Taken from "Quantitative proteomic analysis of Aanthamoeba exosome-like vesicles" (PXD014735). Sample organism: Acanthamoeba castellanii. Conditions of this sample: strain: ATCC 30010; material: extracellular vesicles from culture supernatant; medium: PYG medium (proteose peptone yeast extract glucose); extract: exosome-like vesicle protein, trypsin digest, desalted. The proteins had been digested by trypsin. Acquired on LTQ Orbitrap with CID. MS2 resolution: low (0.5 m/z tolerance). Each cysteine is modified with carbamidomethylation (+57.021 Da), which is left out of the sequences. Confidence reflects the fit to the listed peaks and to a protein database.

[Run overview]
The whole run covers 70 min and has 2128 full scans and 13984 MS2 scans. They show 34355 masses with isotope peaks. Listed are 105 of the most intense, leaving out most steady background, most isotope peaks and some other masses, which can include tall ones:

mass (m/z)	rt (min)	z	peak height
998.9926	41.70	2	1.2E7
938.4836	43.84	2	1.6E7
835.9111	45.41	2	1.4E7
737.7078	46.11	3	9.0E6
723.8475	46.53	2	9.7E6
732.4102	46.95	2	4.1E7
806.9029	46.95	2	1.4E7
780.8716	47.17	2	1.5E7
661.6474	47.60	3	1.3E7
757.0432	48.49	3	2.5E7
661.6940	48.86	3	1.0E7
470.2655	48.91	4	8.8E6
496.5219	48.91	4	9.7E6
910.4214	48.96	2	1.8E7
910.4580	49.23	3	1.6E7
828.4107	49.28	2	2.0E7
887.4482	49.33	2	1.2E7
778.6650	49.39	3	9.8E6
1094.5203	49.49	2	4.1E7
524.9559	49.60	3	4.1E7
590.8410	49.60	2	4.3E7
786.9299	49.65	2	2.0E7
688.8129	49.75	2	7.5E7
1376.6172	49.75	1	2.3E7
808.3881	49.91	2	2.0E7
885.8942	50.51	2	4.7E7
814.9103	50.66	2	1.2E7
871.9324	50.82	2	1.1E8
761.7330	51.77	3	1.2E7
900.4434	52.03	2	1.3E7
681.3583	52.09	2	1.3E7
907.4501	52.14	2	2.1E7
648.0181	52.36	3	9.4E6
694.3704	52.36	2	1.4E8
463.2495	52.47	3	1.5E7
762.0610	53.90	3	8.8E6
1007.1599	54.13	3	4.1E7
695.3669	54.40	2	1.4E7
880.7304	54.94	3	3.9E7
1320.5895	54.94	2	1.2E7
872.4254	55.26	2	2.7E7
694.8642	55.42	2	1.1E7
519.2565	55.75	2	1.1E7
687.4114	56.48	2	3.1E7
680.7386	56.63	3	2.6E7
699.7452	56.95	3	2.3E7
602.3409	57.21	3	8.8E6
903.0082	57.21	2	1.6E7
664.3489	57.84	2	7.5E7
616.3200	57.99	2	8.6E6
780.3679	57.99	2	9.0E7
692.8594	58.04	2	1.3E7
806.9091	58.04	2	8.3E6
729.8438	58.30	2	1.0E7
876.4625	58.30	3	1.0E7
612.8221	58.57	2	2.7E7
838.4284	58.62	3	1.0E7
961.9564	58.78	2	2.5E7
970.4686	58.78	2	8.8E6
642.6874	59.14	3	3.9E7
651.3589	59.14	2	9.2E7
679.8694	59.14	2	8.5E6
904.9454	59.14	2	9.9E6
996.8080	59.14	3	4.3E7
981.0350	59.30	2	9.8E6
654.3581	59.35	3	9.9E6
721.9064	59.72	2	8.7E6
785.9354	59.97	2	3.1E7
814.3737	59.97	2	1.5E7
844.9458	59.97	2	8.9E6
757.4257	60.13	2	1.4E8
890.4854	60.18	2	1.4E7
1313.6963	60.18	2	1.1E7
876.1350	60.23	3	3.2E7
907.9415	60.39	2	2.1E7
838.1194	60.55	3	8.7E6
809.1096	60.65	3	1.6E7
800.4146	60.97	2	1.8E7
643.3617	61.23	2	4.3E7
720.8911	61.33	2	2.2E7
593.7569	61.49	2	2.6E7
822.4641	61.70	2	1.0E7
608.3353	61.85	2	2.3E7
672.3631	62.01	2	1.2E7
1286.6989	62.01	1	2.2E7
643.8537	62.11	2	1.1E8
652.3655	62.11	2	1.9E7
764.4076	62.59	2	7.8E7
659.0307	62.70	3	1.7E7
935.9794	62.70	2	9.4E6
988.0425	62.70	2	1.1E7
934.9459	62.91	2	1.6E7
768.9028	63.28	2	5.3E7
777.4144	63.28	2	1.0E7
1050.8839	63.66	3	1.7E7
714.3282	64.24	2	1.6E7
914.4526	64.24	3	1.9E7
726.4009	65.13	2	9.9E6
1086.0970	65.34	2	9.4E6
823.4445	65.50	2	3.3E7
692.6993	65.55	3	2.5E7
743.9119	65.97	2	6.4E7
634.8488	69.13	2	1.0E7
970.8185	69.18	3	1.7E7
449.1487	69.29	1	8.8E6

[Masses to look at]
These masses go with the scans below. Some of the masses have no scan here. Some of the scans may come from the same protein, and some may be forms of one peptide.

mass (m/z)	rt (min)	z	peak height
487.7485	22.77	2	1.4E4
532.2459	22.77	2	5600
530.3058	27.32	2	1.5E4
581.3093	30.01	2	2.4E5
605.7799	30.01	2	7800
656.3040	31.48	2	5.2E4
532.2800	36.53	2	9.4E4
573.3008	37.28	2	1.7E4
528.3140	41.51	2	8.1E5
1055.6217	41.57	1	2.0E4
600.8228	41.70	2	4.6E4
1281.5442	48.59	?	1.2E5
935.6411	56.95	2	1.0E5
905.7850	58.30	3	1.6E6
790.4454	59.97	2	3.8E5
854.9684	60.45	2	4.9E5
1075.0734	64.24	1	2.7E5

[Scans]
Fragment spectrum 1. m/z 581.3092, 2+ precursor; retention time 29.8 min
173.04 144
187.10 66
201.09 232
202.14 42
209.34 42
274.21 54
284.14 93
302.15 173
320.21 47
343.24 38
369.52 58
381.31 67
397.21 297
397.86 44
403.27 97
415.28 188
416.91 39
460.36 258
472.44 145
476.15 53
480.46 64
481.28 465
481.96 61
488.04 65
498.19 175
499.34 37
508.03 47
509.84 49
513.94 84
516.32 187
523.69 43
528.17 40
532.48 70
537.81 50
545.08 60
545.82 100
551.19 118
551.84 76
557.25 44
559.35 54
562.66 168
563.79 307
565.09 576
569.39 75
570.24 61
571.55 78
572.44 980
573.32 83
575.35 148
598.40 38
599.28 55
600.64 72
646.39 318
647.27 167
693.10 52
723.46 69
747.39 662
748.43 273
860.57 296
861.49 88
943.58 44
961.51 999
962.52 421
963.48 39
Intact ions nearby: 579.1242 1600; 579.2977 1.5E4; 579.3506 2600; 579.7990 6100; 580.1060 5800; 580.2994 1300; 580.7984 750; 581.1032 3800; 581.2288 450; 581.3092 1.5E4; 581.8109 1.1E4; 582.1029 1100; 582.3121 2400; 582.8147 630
Best candidate: TVTITADGVER (confidence 99%)
Protein: Proteasome subunit beta (ACA1_069610, L8HG01)
Peak labels:
173.04	a2
201.09	b2
274.21	a3
284.14	b3-H2O
302.15	b3
397.21	b4-H2O
403.27	y3
415.28	b4
460.36	y4
472.44	y9-H2O²⁺
481.28	y9²⁺
516.32	b5
557.25	y5-H2O
559.35	a6
569.39	b6-H2O
572.44	parent-H2O²⁺
575.35	y5
646.39	y6
647.27	y6 M+1
747.39	y7
748.43	y7 M+1
860.57	y8
861.49	y8 M+1
943.58	y9-H2O
961.51	y9
962.52	y9 M+1

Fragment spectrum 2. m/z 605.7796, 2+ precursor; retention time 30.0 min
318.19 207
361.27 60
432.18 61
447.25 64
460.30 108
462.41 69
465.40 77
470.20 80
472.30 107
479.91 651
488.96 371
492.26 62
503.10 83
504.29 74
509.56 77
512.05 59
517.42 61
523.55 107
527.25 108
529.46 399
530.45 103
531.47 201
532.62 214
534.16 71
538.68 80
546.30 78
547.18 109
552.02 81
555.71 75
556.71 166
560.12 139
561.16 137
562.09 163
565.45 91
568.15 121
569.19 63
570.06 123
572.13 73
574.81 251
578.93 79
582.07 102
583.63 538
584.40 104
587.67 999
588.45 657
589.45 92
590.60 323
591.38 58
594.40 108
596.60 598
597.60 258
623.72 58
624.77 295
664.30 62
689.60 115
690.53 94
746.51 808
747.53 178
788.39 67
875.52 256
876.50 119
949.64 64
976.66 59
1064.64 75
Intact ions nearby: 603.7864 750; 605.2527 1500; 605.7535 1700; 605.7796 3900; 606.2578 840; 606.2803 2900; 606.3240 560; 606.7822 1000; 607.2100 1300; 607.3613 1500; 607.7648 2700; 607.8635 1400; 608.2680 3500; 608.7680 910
Best candidate: FSTEGCGPLSR (confidence 99%)
Protein: Exported protein, putative (ACA1_207480, L8H0M4)
Peak labels:
318.19	b3-H2O
447.25	b4-H2O
465.40	b4
472.30	y4
488.96	y9²⁺
529.46	y5
530.45	y5 M+1
532.62	y10²⁺
596.60	parent-H2O²⁺
664.30	b6-H2O
689.60	y6
746.51	y7
747.53	y7 M+1
875.52	y8
876.50	y8 M+1
949.64	b9
976.66	y9

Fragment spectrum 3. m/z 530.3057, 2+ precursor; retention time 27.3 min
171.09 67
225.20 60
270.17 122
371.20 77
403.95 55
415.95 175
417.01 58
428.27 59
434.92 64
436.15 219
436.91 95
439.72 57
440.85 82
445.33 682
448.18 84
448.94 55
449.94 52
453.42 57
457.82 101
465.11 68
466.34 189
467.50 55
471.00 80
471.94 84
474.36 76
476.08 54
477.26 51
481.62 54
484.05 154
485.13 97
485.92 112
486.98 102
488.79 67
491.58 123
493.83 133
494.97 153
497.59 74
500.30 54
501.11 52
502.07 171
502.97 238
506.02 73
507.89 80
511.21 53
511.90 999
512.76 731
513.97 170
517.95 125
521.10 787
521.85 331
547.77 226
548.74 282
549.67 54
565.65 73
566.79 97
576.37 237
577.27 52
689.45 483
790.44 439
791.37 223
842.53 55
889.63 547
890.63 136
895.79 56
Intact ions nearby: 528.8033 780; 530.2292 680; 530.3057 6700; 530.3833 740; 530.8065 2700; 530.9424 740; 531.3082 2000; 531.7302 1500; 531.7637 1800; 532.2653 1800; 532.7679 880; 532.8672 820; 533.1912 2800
Best candidate: AVVTLQETAK (confidence 99%)
Protein: Syntaxin protein, putative (ACA1_174530, L8HHV3)
Peak labels:
171.09	b2
270.17	b3
371.20	b4
445.33	y8²⁺
448.18	y4
466.34	b5-H2O
467.50	b5-H2O M+1
485.92	y9-H2O²⁺
494.97	y9²⁺
521.10	parent-H2O²⁺
576.37	y5
577.27	y5 M+1
689.45	y6
790.44	y7
791.37	y7 M+1
842.53	b8
889.63	y8
890.63	y8 M+1

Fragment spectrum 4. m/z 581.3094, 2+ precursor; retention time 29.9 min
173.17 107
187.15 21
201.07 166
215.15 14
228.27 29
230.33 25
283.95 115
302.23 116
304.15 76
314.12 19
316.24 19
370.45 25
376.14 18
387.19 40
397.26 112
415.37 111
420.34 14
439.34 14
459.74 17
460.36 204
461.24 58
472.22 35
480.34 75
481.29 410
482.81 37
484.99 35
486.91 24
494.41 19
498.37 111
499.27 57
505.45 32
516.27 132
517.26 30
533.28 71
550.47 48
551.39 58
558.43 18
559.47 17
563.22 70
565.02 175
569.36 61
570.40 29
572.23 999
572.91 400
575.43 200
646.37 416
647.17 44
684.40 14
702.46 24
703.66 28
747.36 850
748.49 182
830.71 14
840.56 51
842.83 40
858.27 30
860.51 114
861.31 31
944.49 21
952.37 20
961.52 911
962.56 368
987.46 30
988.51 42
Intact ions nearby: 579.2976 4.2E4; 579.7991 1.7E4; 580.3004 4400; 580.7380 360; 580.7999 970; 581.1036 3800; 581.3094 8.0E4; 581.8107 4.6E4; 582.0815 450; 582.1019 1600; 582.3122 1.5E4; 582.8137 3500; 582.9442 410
The same precursor as scan 1 and at about the same time. Shared peaks include scan 1's b5, y4, y5, y6, y7, y8, y9 and y9²⁺.
Best candidate: TVTITADGVER (confidence 99%)
Protein: Proteasome subunit beta (ACA1_069610, L8HG01)
Peak labels:
173.17	a2
201.07	b2
302.23	b3
304.15	y2
387.19	a4
397.26	b4-H2O
415.37	b4
460.36	y4
461.24	y4 M+1
481.29	y9²⁺
498.37	b5-H2O
516.27	b5
517.26	b5 M+1
569.36	b6-H2O
570.40	b6-H2O M+1
572.23	parent-H2O²⁺
575.43	y5
646.37	y6
647.17	y6 M+1
684.40	b7-H2O
702.46	b7
747.36	y7
748.49	y7 M+1
840.56	b9-H2O
860.51	y8
944.49	y9-NH3
961.52	y9
962.56	y9 M+1
987.46	b10

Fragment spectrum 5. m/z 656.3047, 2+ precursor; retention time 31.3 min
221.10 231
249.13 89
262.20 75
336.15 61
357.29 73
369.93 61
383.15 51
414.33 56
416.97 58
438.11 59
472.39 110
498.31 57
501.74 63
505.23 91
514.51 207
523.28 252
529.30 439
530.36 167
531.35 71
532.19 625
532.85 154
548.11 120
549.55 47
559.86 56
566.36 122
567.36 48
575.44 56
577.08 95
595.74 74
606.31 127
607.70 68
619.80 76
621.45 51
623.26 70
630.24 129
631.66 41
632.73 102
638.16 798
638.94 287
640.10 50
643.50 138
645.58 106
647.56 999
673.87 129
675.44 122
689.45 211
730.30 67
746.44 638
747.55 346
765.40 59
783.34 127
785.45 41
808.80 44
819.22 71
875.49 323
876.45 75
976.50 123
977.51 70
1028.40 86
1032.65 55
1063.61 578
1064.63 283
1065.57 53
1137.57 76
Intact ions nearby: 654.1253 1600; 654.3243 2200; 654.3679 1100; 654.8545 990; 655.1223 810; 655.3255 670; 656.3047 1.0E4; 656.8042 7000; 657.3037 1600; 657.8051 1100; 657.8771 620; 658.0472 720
Against scan 2, this peptide measures about 101.05 Da heavier. Recurring here: that scan's y4, y5, y6, y7, y8, y9 and y10²⁺. Moved by the same mass: scan 2's b4 to 566.36 (b5 here).
Best candidate: TFSTEGCGPLSR (confidence 99%)
Protein: Exported protein, putative (ACA1_207480, L8H0M4)
Peak labels:
221.10	a2
249.13	b2
262.20	y2
336.15	b3
357.29	y3-H2O
472.39	y4
523.28	y10-H2O²⁺
529.30	y5
530.36	y5 M+1
532.19	y10²⁺
566.36	b5
567.36	b5 M+1
623.26	b6
647.56	parent-H2O²⁺
689.45	y6
746.44	y7
747.55	y7 M+1
765.40	b7-H2O
783.34	b7
875.49	y8
876.45	y8 M+1
976.50	y9
977.51	y9 M+1
1032.65	b10-H2O
1063.61	y10
1064.63	y10 M+1
1137.57	b11

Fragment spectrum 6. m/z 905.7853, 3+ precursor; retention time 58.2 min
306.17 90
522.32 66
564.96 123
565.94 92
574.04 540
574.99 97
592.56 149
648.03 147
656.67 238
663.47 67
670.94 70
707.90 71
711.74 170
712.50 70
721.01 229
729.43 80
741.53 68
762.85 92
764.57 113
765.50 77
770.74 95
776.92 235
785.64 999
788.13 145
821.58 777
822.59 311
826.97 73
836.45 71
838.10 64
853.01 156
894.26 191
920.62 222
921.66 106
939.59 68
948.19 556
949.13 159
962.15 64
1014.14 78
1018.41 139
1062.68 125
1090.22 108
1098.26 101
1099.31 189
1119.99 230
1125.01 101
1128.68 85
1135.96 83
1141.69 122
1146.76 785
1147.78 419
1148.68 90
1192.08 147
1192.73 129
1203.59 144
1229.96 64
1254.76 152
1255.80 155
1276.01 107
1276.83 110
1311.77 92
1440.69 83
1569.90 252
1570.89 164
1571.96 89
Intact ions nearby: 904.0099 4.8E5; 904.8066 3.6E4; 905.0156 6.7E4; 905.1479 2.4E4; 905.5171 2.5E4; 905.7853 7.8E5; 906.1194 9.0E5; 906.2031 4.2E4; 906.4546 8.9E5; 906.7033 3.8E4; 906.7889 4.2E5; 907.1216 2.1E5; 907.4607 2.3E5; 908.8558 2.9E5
Best candidate: WFLNQHSVELGEEPEVGTAANLFK (confidence 99%)
Protein: Proteasome subunit beta (ACA1_069610, L8HG01)
Peak labels:
574.04	y11²⁺
592.56	y5
656.67	b11²⁺
663.47	y6
721.01	b12²⁺
764.57	y7
785.64	b13²⁺
788.13	y15²⁺
821.58	y8
822.59	y8 M+1
920.62	y9
921.66	y9 M+1
948.19	b16²⁺
1014.14	y19²⁺
1062.68	b19²⁺
1098.26	b20²⁺
1128.68	y11-H2O
1141.69	b9
1146.76	y11
1147.78	y11 M+1
1192.08	y22²⁺
1254.76	b10
1311.77	b11
1440.69	b12
1569.90	b13
1570.89	b13 M+1

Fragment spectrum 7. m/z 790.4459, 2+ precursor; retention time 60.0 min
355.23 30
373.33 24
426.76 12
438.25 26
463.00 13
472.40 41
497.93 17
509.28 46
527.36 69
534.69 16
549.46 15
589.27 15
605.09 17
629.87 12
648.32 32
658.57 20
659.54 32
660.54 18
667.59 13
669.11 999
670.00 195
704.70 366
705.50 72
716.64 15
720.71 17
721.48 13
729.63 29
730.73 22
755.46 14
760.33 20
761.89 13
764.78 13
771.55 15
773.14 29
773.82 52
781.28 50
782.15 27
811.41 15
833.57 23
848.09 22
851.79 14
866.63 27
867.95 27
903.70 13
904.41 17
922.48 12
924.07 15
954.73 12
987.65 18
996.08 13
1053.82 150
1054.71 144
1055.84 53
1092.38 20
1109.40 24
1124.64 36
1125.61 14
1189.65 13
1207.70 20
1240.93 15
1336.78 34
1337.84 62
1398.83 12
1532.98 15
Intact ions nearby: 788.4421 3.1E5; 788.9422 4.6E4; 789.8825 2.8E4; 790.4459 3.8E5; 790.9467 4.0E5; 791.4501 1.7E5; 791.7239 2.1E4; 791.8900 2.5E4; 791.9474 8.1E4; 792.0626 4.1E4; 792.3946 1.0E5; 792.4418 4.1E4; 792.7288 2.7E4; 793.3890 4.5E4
Best candidate: ATAPDAPNIAWVLLK (confidence 99%)
Protein: Exported protein, putative (ACA1_207480, L8H0M4)
Peak labels:
355.23	y3-H2O
373.33	y3
438.25	b5-H2O
472.40	y4
509.28	b6-H2O
669.11	y12²⁺
704.70	y13²⁺
729.63	y6
833.57	b9-H2O
1053.82	y9
1124.64	y10
1125.61	y10 M+1
1207.70	b12
1336.78	y12

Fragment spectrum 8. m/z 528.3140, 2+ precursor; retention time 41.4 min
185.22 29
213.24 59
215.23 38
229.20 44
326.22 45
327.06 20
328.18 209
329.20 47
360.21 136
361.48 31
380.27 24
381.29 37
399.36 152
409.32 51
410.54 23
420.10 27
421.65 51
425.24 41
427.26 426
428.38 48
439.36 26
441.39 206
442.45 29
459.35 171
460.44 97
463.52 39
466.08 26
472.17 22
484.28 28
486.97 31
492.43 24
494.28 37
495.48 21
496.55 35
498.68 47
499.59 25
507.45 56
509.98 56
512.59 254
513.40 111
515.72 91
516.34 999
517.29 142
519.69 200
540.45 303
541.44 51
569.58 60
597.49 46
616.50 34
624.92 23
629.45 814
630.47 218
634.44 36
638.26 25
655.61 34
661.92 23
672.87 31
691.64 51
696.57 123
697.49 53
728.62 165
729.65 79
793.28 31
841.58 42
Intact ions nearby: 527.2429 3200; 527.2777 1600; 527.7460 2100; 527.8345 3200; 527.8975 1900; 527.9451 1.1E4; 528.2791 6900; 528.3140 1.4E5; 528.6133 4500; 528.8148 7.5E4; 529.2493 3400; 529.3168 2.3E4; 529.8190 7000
Best candidate: VDLVLGVNAR (confidence 99%)
Protein: Uncharacterized protein (ACA1_184650, L8H6D7)
Peak labels:
215.23	b2
229.20	y2-NH3
328.18	b3
360.21	y3
399.36	a4
409.32	b4-H2O
427.26	b4
428.38	b4 M+1
441.39	y4-H2O
459.35	y4
516.34	y5
517.29	y5 M+1
519.69	parent-H2O²⁺
540.45	b5
541.44	b5 M+1
597.49	b6
629.45	y6
630.47	y6 M+1
696.57	b7
697.49	b7 M+1
728.62	y7
729.65	y7 M+1
841.58	y8

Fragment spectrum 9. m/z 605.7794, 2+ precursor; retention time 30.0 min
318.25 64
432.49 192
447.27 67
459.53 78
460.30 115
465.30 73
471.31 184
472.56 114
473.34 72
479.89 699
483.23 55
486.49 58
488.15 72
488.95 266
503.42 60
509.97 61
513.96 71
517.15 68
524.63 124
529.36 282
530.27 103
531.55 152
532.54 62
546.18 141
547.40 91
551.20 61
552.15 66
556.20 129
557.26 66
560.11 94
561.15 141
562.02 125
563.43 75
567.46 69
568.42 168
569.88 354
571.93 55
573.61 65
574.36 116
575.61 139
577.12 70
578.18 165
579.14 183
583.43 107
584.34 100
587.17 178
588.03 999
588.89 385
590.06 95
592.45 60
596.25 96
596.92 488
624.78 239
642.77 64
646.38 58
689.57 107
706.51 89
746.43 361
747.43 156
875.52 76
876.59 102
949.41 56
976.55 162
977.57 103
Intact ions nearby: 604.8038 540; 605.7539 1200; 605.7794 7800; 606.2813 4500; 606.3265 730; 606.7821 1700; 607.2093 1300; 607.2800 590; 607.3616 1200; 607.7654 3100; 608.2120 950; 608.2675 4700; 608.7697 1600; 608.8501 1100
The same precursor as scan 2 and at about the same time. The peaks in common include scan 2's b9, y4, y5, y6, y7, y8, y9 and y9²⁺.
Best candidate: FSTEGCGPLSR (confidence 99%)
Protein: Exported protein, putative (ACA1_207480, L8H0M4)
Peak labels:
318.25	b3-H2O
447.27	b4-H2O
465.30	b4
472.56	y4
479.89	y9-H2O²⁺
488.95	y9²⁺
529.36	y5
530.27	y5 M+1
596.92	parent-H2O²⁺
689.57	y6
746.43	y7
747.43	y7 M+1
875.52	y8
949.41	b9
976.55	y9
977.57	y9 M+1

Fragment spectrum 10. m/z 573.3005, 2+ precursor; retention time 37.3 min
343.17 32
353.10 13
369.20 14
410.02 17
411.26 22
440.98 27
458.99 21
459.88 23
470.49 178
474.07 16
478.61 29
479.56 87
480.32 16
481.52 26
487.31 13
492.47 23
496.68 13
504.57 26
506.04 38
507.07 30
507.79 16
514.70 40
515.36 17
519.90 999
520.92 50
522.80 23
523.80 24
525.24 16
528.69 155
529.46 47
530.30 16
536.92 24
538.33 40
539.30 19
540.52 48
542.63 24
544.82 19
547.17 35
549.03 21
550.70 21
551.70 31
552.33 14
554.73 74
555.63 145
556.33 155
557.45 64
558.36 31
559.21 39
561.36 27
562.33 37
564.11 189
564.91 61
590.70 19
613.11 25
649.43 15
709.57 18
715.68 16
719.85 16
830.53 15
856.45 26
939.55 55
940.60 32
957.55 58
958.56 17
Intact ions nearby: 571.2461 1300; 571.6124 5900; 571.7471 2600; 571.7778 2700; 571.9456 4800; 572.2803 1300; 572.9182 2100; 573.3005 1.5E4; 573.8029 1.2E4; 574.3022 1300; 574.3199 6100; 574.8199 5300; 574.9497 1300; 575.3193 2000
Best candidate: unidentified

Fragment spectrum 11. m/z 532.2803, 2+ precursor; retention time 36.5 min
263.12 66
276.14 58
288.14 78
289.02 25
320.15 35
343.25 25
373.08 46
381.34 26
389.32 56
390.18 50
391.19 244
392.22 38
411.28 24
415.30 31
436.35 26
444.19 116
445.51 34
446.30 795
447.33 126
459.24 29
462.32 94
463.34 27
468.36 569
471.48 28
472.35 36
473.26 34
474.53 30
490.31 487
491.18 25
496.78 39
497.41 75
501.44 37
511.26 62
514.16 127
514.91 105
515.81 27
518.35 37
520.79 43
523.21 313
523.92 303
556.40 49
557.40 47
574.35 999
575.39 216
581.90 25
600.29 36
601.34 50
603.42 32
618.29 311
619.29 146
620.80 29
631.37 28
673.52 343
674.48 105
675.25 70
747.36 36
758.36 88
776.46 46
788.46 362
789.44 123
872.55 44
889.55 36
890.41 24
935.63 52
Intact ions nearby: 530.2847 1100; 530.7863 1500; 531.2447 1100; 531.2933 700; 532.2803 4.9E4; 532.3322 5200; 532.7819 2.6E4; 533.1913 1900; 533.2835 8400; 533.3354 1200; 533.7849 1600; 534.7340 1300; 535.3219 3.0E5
Best candidate: AGFDVQGTLR (confidence 99%)
Protein: Uncharacterized protein (ACA1_184650, L8H6D7)
Peak labels:
276.14	b3
288.14	y2
373.08	b4-H2O
389.32	y3
391.19	b4
392.22	b4 M+1
446.30	y4
447.33	y4 M+1
462.32	a5
468.36	y8²⁺
490.31	b5
491.18	b5 M+1
523.21	parent-H2O²⁺
556.40	y5-H2O
574.35	y5
575.39	y5 M+1
600.29	b6-H2O
601.34	b6-NH3
618.29	b6
619.29	b6 M+1
673.52	y6
674.48	y6 M+1
758.36	b8-H2O
776.46	b8
788.46	y7
789.44	y7 M+1
889.55	b9
890.41	b9 M+1

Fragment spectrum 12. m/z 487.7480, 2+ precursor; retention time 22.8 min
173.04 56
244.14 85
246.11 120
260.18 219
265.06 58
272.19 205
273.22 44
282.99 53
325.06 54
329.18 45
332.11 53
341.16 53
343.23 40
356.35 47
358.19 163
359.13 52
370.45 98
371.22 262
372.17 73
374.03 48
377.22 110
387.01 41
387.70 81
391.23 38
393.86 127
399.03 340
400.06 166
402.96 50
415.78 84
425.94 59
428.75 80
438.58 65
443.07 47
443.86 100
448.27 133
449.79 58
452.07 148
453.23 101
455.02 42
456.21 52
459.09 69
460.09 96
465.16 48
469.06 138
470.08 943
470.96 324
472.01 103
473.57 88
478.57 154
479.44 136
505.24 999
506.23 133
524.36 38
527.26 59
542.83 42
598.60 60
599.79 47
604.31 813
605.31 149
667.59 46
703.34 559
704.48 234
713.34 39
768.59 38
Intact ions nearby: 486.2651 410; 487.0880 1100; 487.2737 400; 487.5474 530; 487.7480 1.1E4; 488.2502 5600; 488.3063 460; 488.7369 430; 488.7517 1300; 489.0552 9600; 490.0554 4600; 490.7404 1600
Best candidate: DGVVVGADSR (confidence 99%)
Protein: Proteasome subunit beta (ACA1_069610, L8HG01)
Peak labels:
173.04	b2
244.14	a3 or y2-H2O
272.19	b3
343.23	a4
371.22	b4
372.17	b4 M+1
377.22	y3
448.27	y4
505.24	y5
506.23	y5 M+1
527.26	b6
604.31	y6
605.31	y6 M+1
703.34	y7
704.48	y7 M+1
713.34	b8

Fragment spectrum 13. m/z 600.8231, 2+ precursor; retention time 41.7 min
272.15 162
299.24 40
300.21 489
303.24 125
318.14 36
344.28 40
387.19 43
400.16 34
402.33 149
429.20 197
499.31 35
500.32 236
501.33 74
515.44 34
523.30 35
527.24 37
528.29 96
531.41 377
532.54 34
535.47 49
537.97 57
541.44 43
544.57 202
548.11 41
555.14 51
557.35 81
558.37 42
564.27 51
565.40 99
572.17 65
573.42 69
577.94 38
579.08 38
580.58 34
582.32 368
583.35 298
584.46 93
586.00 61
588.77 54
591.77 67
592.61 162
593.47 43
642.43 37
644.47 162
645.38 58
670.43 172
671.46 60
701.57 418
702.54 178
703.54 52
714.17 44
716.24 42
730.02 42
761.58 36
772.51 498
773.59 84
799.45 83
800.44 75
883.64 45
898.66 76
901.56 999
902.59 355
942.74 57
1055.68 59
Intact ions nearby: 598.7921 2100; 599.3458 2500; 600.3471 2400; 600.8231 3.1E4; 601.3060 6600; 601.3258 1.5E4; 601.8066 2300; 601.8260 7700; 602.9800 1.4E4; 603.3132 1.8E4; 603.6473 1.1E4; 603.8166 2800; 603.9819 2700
Best candidate: IWEAGIEVGAR (confidence 99%)
Protein: Protein-glucosylgalactosylhydroxylysine glucosidase (ACA1_054500, L8H5C3)
Peak labels:
272.15	a2
300.21	b2
303.24	y3
402.33	y4
429.20	b3
500.32	b4
501.33	b4 M+1
531.41	y5
532.54	y5 M+1
544.57	y10²⁺
557.35	b5
642.43	a6
644.47	y6
645.38	y6 M+1
670.43	b6
671.46	b6 M+1
701.57	y7
702.54	y7 M+1
772.51	y8
773.59	y8 M+1
799.45	b7
898.66	b8
901.56	y9
902.59	y9 M+1

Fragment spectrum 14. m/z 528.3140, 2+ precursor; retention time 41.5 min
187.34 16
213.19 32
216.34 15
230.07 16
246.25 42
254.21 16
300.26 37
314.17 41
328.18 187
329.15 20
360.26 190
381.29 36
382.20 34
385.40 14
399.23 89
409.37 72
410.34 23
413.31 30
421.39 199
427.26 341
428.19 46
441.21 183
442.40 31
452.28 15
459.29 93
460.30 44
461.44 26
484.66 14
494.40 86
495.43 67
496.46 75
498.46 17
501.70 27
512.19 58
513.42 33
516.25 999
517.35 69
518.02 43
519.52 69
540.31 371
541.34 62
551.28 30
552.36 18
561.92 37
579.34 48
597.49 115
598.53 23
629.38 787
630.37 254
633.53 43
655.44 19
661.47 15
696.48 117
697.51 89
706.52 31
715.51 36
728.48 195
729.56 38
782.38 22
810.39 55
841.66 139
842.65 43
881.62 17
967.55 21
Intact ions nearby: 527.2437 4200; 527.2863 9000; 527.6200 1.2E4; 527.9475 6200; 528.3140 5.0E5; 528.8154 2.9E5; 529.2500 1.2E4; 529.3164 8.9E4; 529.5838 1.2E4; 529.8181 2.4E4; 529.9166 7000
The same precursor as scan 8 and at about the same time. Shared peaks include that scan's b6, b7, y3, y4, y5, y6, y7 and y8.
Best candidate: VDLVLGVNAR (confidence 99%)
Protein: Uncharacterized protein (ACA1_184650, L8H6D7)
Peak labels:
246.25	y2
300.26	a3
328.18	b3
360.26	y3
399.23	a4
409.37	b4-H2O
410.34	b4-H2O M+1
421.39	y8²⁺
427.26	b4
428.19	b4 M+1
441.21	y4-H2O
442.40	y4-H2O M+1
459.29	y4
516.25	y5
517.35	y5 M+1
540.31	b5
541.34	b5 M+1
579.34	b6-H2O
597.49	b6
598.53	b6 M+1
629.38	y6
630.37	y6 M+1
696.48	b7
728.48	y7
729.56	y7 M+1
810.39	b8
841.66	y8
842.65	y8 M+1
881.62	b9

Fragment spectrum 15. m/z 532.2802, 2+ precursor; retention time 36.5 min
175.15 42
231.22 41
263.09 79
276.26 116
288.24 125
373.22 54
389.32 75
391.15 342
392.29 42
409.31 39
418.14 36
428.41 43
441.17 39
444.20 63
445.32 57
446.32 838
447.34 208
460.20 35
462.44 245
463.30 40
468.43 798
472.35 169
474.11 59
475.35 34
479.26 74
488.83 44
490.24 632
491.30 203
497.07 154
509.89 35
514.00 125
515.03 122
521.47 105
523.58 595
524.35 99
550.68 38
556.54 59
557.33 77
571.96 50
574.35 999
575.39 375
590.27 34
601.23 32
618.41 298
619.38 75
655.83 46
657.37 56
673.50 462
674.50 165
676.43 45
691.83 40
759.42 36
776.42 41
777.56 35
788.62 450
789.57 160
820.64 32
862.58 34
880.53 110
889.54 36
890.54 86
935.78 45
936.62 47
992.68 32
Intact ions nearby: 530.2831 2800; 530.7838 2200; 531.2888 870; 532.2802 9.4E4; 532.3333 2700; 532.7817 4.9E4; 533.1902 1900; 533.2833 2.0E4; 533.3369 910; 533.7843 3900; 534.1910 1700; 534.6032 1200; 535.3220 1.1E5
The same precursor as scan 11 and at about the same time. Recurring here: that scan's b9, y2, y3, y4, y5, y6, y7 and y8²⁺.
Best candidate: AGFDVQGTLR (confidence 99%)
Protein: Uncharacterized protein (ACA1_184650, L8H6D7)
Peak labels:
175.15	y1
276.26	b3
288.24	y2
373.22	b4-H2O
389.32	y3
391.15	b4
392.29	b4 M+1
446.32	y4
447.34	y4 M+1
468.43	y8²⁺
472.35	b5-H2O
490.24	b5
491.30	b5 M+1
497.07	y9²⁺
523.58	parent-H2O²⁺
557.33	y5-NH3
574.35	y5
575.39	y5 M+1
601.23	b6-NH3
618.41	b6
619.38	b6 M+1
657.37	b7-H2O
673.50	y6
674.50	y6 M+1
759.42	b8-NH3
776.42	b8
788.62	y7
789.57	y7 M+1
889.54	b9
992.68	y9

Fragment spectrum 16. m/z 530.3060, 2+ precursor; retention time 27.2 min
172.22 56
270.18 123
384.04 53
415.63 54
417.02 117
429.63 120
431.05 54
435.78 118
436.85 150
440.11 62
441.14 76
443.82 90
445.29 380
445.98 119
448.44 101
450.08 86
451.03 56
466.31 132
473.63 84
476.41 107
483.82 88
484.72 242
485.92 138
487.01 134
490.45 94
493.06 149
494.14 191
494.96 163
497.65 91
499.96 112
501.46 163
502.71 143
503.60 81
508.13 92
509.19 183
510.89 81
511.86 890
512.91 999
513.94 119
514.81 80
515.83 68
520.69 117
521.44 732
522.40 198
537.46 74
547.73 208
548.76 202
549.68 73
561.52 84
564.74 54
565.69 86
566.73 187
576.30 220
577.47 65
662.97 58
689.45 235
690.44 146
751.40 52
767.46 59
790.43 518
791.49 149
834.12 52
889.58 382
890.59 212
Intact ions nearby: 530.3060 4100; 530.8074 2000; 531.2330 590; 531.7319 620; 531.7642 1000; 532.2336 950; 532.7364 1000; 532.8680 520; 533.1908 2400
The same precursor as scan 3 and at about the same time. The peaks in common include scan 3's b3, y4, y5, y6, y7, y8 and y8²⁺.
Best candidate: AVVTLQETAK (confidence 99%)
Protein: Syntaxin protein, putative (ACA1_174530, L8HHV3)
Peak labels:
270.18	b3
445.29	y8²⁺
448.44	y4
466.31	b5-H2O
521.44	parent-H2O²⁺
576.30	y5
577.47	y5 M+1
689.45	y6
790.43	y7
791.49	y7 M+1
889.58	y8
890.59	y8 M+1

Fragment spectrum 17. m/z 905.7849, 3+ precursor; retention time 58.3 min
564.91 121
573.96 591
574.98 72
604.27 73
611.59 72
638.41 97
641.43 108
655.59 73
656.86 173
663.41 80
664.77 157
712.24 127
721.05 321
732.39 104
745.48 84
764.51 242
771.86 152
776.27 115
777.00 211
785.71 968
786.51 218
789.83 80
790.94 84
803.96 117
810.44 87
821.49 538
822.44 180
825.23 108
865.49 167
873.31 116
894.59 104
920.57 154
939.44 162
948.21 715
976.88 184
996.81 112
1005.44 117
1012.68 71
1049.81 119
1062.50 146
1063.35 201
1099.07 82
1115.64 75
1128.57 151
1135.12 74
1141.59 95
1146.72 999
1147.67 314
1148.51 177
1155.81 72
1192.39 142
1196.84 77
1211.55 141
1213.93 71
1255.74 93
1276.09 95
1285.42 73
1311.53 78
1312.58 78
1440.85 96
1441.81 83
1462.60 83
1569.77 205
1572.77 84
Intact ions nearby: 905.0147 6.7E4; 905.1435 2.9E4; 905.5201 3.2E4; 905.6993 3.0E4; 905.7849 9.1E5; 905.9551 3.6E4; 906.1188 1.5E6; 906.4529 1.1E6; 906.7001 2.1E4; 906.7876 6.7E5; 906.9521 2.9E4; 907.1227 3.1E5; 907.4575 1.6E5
Same precursor as scan 6 and at about the same time. The peaks in common include scan 6's b16²⁺, b19²⁺, y6, y7, y8, y9, y11 and y11²⁺.
Best candidate: WFLNQHSVELGEEPEVGTAANLFK (confidence 99%)
Protein: Proteasome subunit beta (ACA1_069610, L8HG01)
Peak labels:
573.96	y11²⁺
638.41	y12²⁺
663.41	y6
721.05	b12²⁺
764.51	y7
785.71	b13²⁺
821.49	y8
822.44	y8 M+1
920.57	y9
948.21	b16²⁺
1012.68	b8
1062.50	b19²⁺
1135.12	y21²⁺
1141.59	b9
1146.72	y11
1147.67	y11 M+1
1211.55	b22²⁺
1285.42	b23²⁺
1440.85	b12
1441.81	b12 M+1
1569.77	b13

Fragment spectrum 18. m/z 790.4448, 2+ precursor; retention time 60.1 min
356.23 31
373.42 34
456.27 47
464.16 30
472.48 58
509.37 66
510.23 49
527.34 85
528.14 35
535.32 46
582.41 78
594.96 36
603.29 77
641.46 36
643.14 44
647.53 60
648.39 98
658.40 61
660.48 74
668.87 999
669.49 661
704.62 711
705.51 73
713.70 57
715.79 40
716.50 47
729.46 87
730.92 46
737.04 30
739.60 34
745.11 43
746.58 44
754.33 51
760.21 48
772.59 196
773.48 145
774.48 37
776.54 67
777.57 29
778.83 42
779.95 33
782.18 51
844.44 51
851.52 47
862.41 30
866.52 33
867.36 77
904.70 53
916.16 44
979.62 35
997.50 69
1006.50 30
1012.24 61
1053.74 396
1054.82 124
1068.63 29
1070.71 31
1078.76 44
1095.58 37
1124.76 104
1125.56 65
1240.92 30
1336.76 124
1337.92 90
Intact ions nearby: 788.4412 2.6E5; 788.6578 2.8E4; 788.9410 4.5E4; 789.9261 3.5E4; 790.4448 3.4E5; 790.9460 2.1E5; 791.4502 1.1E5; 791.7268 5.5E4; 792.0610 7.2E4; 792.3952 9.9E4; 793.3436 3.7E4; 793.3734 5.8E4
Same precursor as scan 7 and at about the same time. Shared peaks include scan 7's y3, y4, y6, y9, y10, y12, y12²⁺ and y13²⁺.
Best candidate: ATAPDAPNIAWVLLK (confidence 99%)
Protein: Exported protein, putative (ACA1_207480, L8H0M4)
Peak labels:
373.42	y3
456.27	b5
472.48	y4
509.37	b6-H2O
527.34	b6
528.14	b6 M+1
641.46	y5-NH3
658.40	y5
668.87	y12²⁺
704.62	y13²⁺
729.46	y6
851.52	b9
1053.74	y9
1054.82	y9 M+1
1124.76	y10
1336.76	y12
1337.92	y12 M+1

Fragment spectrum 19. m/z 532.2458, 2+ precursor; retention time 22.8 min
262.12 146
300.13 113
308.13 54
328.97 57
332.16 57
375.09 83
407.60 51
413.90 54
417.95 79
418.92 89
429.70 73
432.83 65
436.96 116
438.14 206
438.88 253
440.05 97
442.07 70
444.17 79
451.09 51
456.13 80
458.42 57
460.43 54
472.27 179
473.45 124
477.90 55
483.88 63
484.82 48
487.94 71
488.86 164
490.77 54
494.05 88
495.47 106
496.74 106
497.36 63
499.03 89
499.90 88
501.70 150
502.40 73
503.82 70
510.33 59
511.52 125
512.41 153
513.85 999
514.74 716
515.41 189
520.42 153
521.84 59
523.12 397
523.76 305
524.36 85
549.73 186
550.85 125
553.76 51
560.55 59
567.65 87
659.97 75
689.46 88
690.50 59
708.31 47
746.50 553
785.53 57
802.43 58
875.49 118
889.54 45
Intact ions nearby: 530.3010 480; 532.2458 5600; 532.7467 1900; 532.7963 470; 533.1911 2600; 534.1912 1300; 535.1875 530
Relative to scan 9, this peptide measures about 147.07 Da lighter. The peaks in common include that scan's y4, y6, y7, y8 and y9²⁺. Shifted by that mass: that scan's b9 to 802.43 (b8 here).
Best candidate: STEGCGPLSR (confidence 99%)
Protein: Exported protein, putative (ACA1_207480, L8H0M4)
Peak labels:
262.12	y2
300.13	b3-H2O
375.09	b4 or y3
438.14	y8²⁺
472.27	y4
488.86	y9²⁺
523.12	parent-H2O²⁺
689.46	y6
746.50	y7
802.43	b8
875.49	y8
889.54	b9

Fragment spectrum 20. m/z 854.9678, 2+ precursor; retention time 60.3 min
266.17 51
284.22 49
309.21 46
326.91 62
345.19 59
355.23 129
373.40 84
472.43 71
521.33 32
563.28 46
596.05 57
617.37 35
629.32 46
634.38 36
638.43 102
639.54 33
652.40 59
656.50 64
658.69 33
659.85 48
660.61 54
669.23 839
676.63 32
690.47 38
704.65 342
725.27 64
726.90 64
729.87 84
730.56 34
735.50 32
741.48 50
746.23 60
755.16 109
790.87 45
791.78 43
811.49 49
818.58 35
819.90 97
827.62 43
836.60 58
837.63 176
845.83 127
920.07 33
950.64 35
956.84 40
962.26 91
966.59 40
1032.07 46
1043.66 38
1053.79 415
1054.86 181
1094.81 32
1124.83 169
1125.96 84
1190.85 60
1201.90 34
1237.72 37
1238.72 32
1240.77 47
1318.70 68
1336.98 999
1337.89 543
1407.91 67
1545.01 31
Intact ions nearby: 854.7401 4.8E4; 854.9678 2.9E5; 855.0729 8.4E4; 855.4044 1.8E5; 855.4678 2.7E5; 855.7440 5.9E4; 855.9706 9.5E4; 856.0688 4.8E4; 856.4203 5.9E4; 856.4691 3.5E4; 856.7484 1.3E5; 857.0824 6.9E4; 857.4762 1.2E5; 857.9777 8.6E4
Relative to scan 7, the neutral mass is about 129.04 Da heavier. The peaks in common include that scan's y4, y6, y9, y10, y12, y12²⁺ and y13²⁺.
Best candidate: EATAPDAPNIAWVLLK (confidence 99%)
Protein: Exported protein, putative (ACA1_207480, L8H0M4)
Peak labels:
284.22	b3-H2O
345.19	a4
355.23	b4-H2O
373.40	y3 or b4
472.43	y4
638.43	b7-H2O
639.54	b7-H2O M+1
656.50	b7
658.69	y5
669.23	y12²⁺
704.65	y13²⁺
729.87	y6
735.50	b8-H2O
755.16	y14²⁺
845.83	parent-H2O²⁺
956.84	y8
1053.79	y9
1054.86	y9 M+1
1124.83	y10
1125.96	y10 M+1
1237.72	b12
1238.72	b12 M+1
1336.98	y12
1337.89	y12 M+1
1407.91	y13
1545.01	b15-H2O

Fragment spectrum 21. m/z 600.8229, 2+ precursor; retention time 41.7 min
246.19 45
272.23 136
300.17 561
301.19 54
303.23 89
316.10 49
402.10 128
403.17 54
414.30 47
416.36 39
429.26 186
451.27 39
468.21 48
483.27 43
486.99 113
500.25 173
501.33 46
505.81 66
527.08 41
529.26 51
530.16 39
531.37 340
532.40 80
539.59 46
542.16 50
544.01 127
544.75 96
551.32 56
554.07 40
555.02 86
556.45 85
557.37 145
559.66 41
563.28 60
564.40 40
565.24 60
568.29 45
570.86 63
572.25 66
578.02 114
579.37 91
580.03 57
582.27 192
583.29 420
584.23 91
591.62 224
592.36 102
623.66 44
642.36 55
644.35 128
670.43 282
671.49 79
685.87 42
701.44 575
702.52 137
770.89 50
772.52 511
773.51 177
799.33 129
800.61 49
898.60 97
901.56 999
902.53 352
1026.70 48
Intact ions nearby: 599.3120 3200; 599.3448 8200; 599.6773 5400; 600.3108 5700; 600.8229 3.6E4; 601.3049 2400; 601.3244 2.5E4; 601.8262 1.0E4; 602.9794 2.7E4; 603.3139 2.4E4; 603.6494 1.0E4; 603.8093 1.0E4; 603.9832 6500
The same precursor as scan 13 and at about the same time. Recurring here: scan 13's b7, b8, y3, y5, y6, y7, y8 and y9.
Best candidate: IWEAGIEVGAR (confidence 99%)
Protein: Protein-glucosylgalactosylhydroxylysine glucosidase (ACA1_054500, L8H5C3)
Peak labels:
246.19	y2
272.23	a2
300.17	b2
303.23	y3
429.26	b3
451.27	y9²⁺
500.25	b4
501.33	b4 M+1
531.37	y5
532.40	y5 M+1
557.37	b5
642.36	a6
644.35	y6
670.43	b6
671.49	b6 M+1
701.44	y7
702.52	y7 M+1
772.52	y8
773.51	y8 M+1
799.33	b7
898.60	b8
901.56	y9
902.53	y9 M+1
1026.70	b10

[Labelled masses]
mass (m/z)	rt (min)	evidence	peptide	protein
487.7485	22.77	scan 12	DGVVVGADSR	Proteasome subunit beta (L8HG01)
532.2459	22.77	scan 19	STEGCGPLSR	Exported protein, putative (L8H0M4)
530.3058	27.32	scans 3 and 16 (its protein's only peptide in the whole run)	AVVTLQETAK	Syntaxin protein, putative (L8HHV3) (rests on one peptide)
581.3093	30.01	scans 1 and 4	TVTITADGVER	Proteasome subunit beta (L8HG01)
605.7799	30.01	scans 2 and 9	FSTEGCGPLSR	Exported protein, putative (L8H0M4)
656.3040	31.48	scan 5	TFSTEGCGPLSR	Exported protein, putative (L8H0M4)
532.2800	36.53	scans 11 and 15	AGFDVQGTLR	Uncharacterized protein (L8H6D7)
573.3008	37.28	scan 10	unknown	-
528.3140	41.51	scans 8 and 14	VDLVLGVNAR	Uncharacterized protein (L8H6D7)
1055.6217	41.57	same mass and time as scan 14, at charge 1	VDLVLGVNAR	Uncharacterized protein (L8H6D7)
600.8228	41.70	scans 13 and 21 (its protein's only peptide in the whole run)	IWEAGIEVGAR	Protein-glucosylgalactosylhydroxylysine glucosidase (L8H5C3) (rests on one peptide)
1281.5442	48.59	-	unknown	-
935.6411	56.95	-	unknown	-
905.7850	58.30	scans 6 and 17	WFLNQHSVELGEEPEVGTAANLFK	Proteasome subunit beta (L8HG01)
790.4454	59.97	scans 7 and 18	ATAPDAPNIAWVLLK	Exported protein, putative (L8H0M4)
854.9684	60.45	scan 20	EATAPDAPNIAWVLLK	Exported protein, putative (L8H0M4)
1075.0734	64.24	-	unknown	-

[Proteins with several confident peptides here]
- Scans 1, 4, 6, 12 and 17: 3 peptides of Proteasome subunit beta (ACA1_069610, L8HG01). These scans cover residues 27-36, 78-101 and 193-203 of its 217 residues.
- Scans 2, 5, 7, 9, 18, 19 and 20: 5 peptides of Exported protein, putative (ACA1_207480, L8H0M4). These scans cover residues 116-143 of its 201 residues.
- Scans 8, 11, 14 and 15: 2 peptides of Uncharacterized protein (ACA1_184650, L8H6D7). These scans cover residues 1408-1417 and 2063-2072 of its 4119 residues.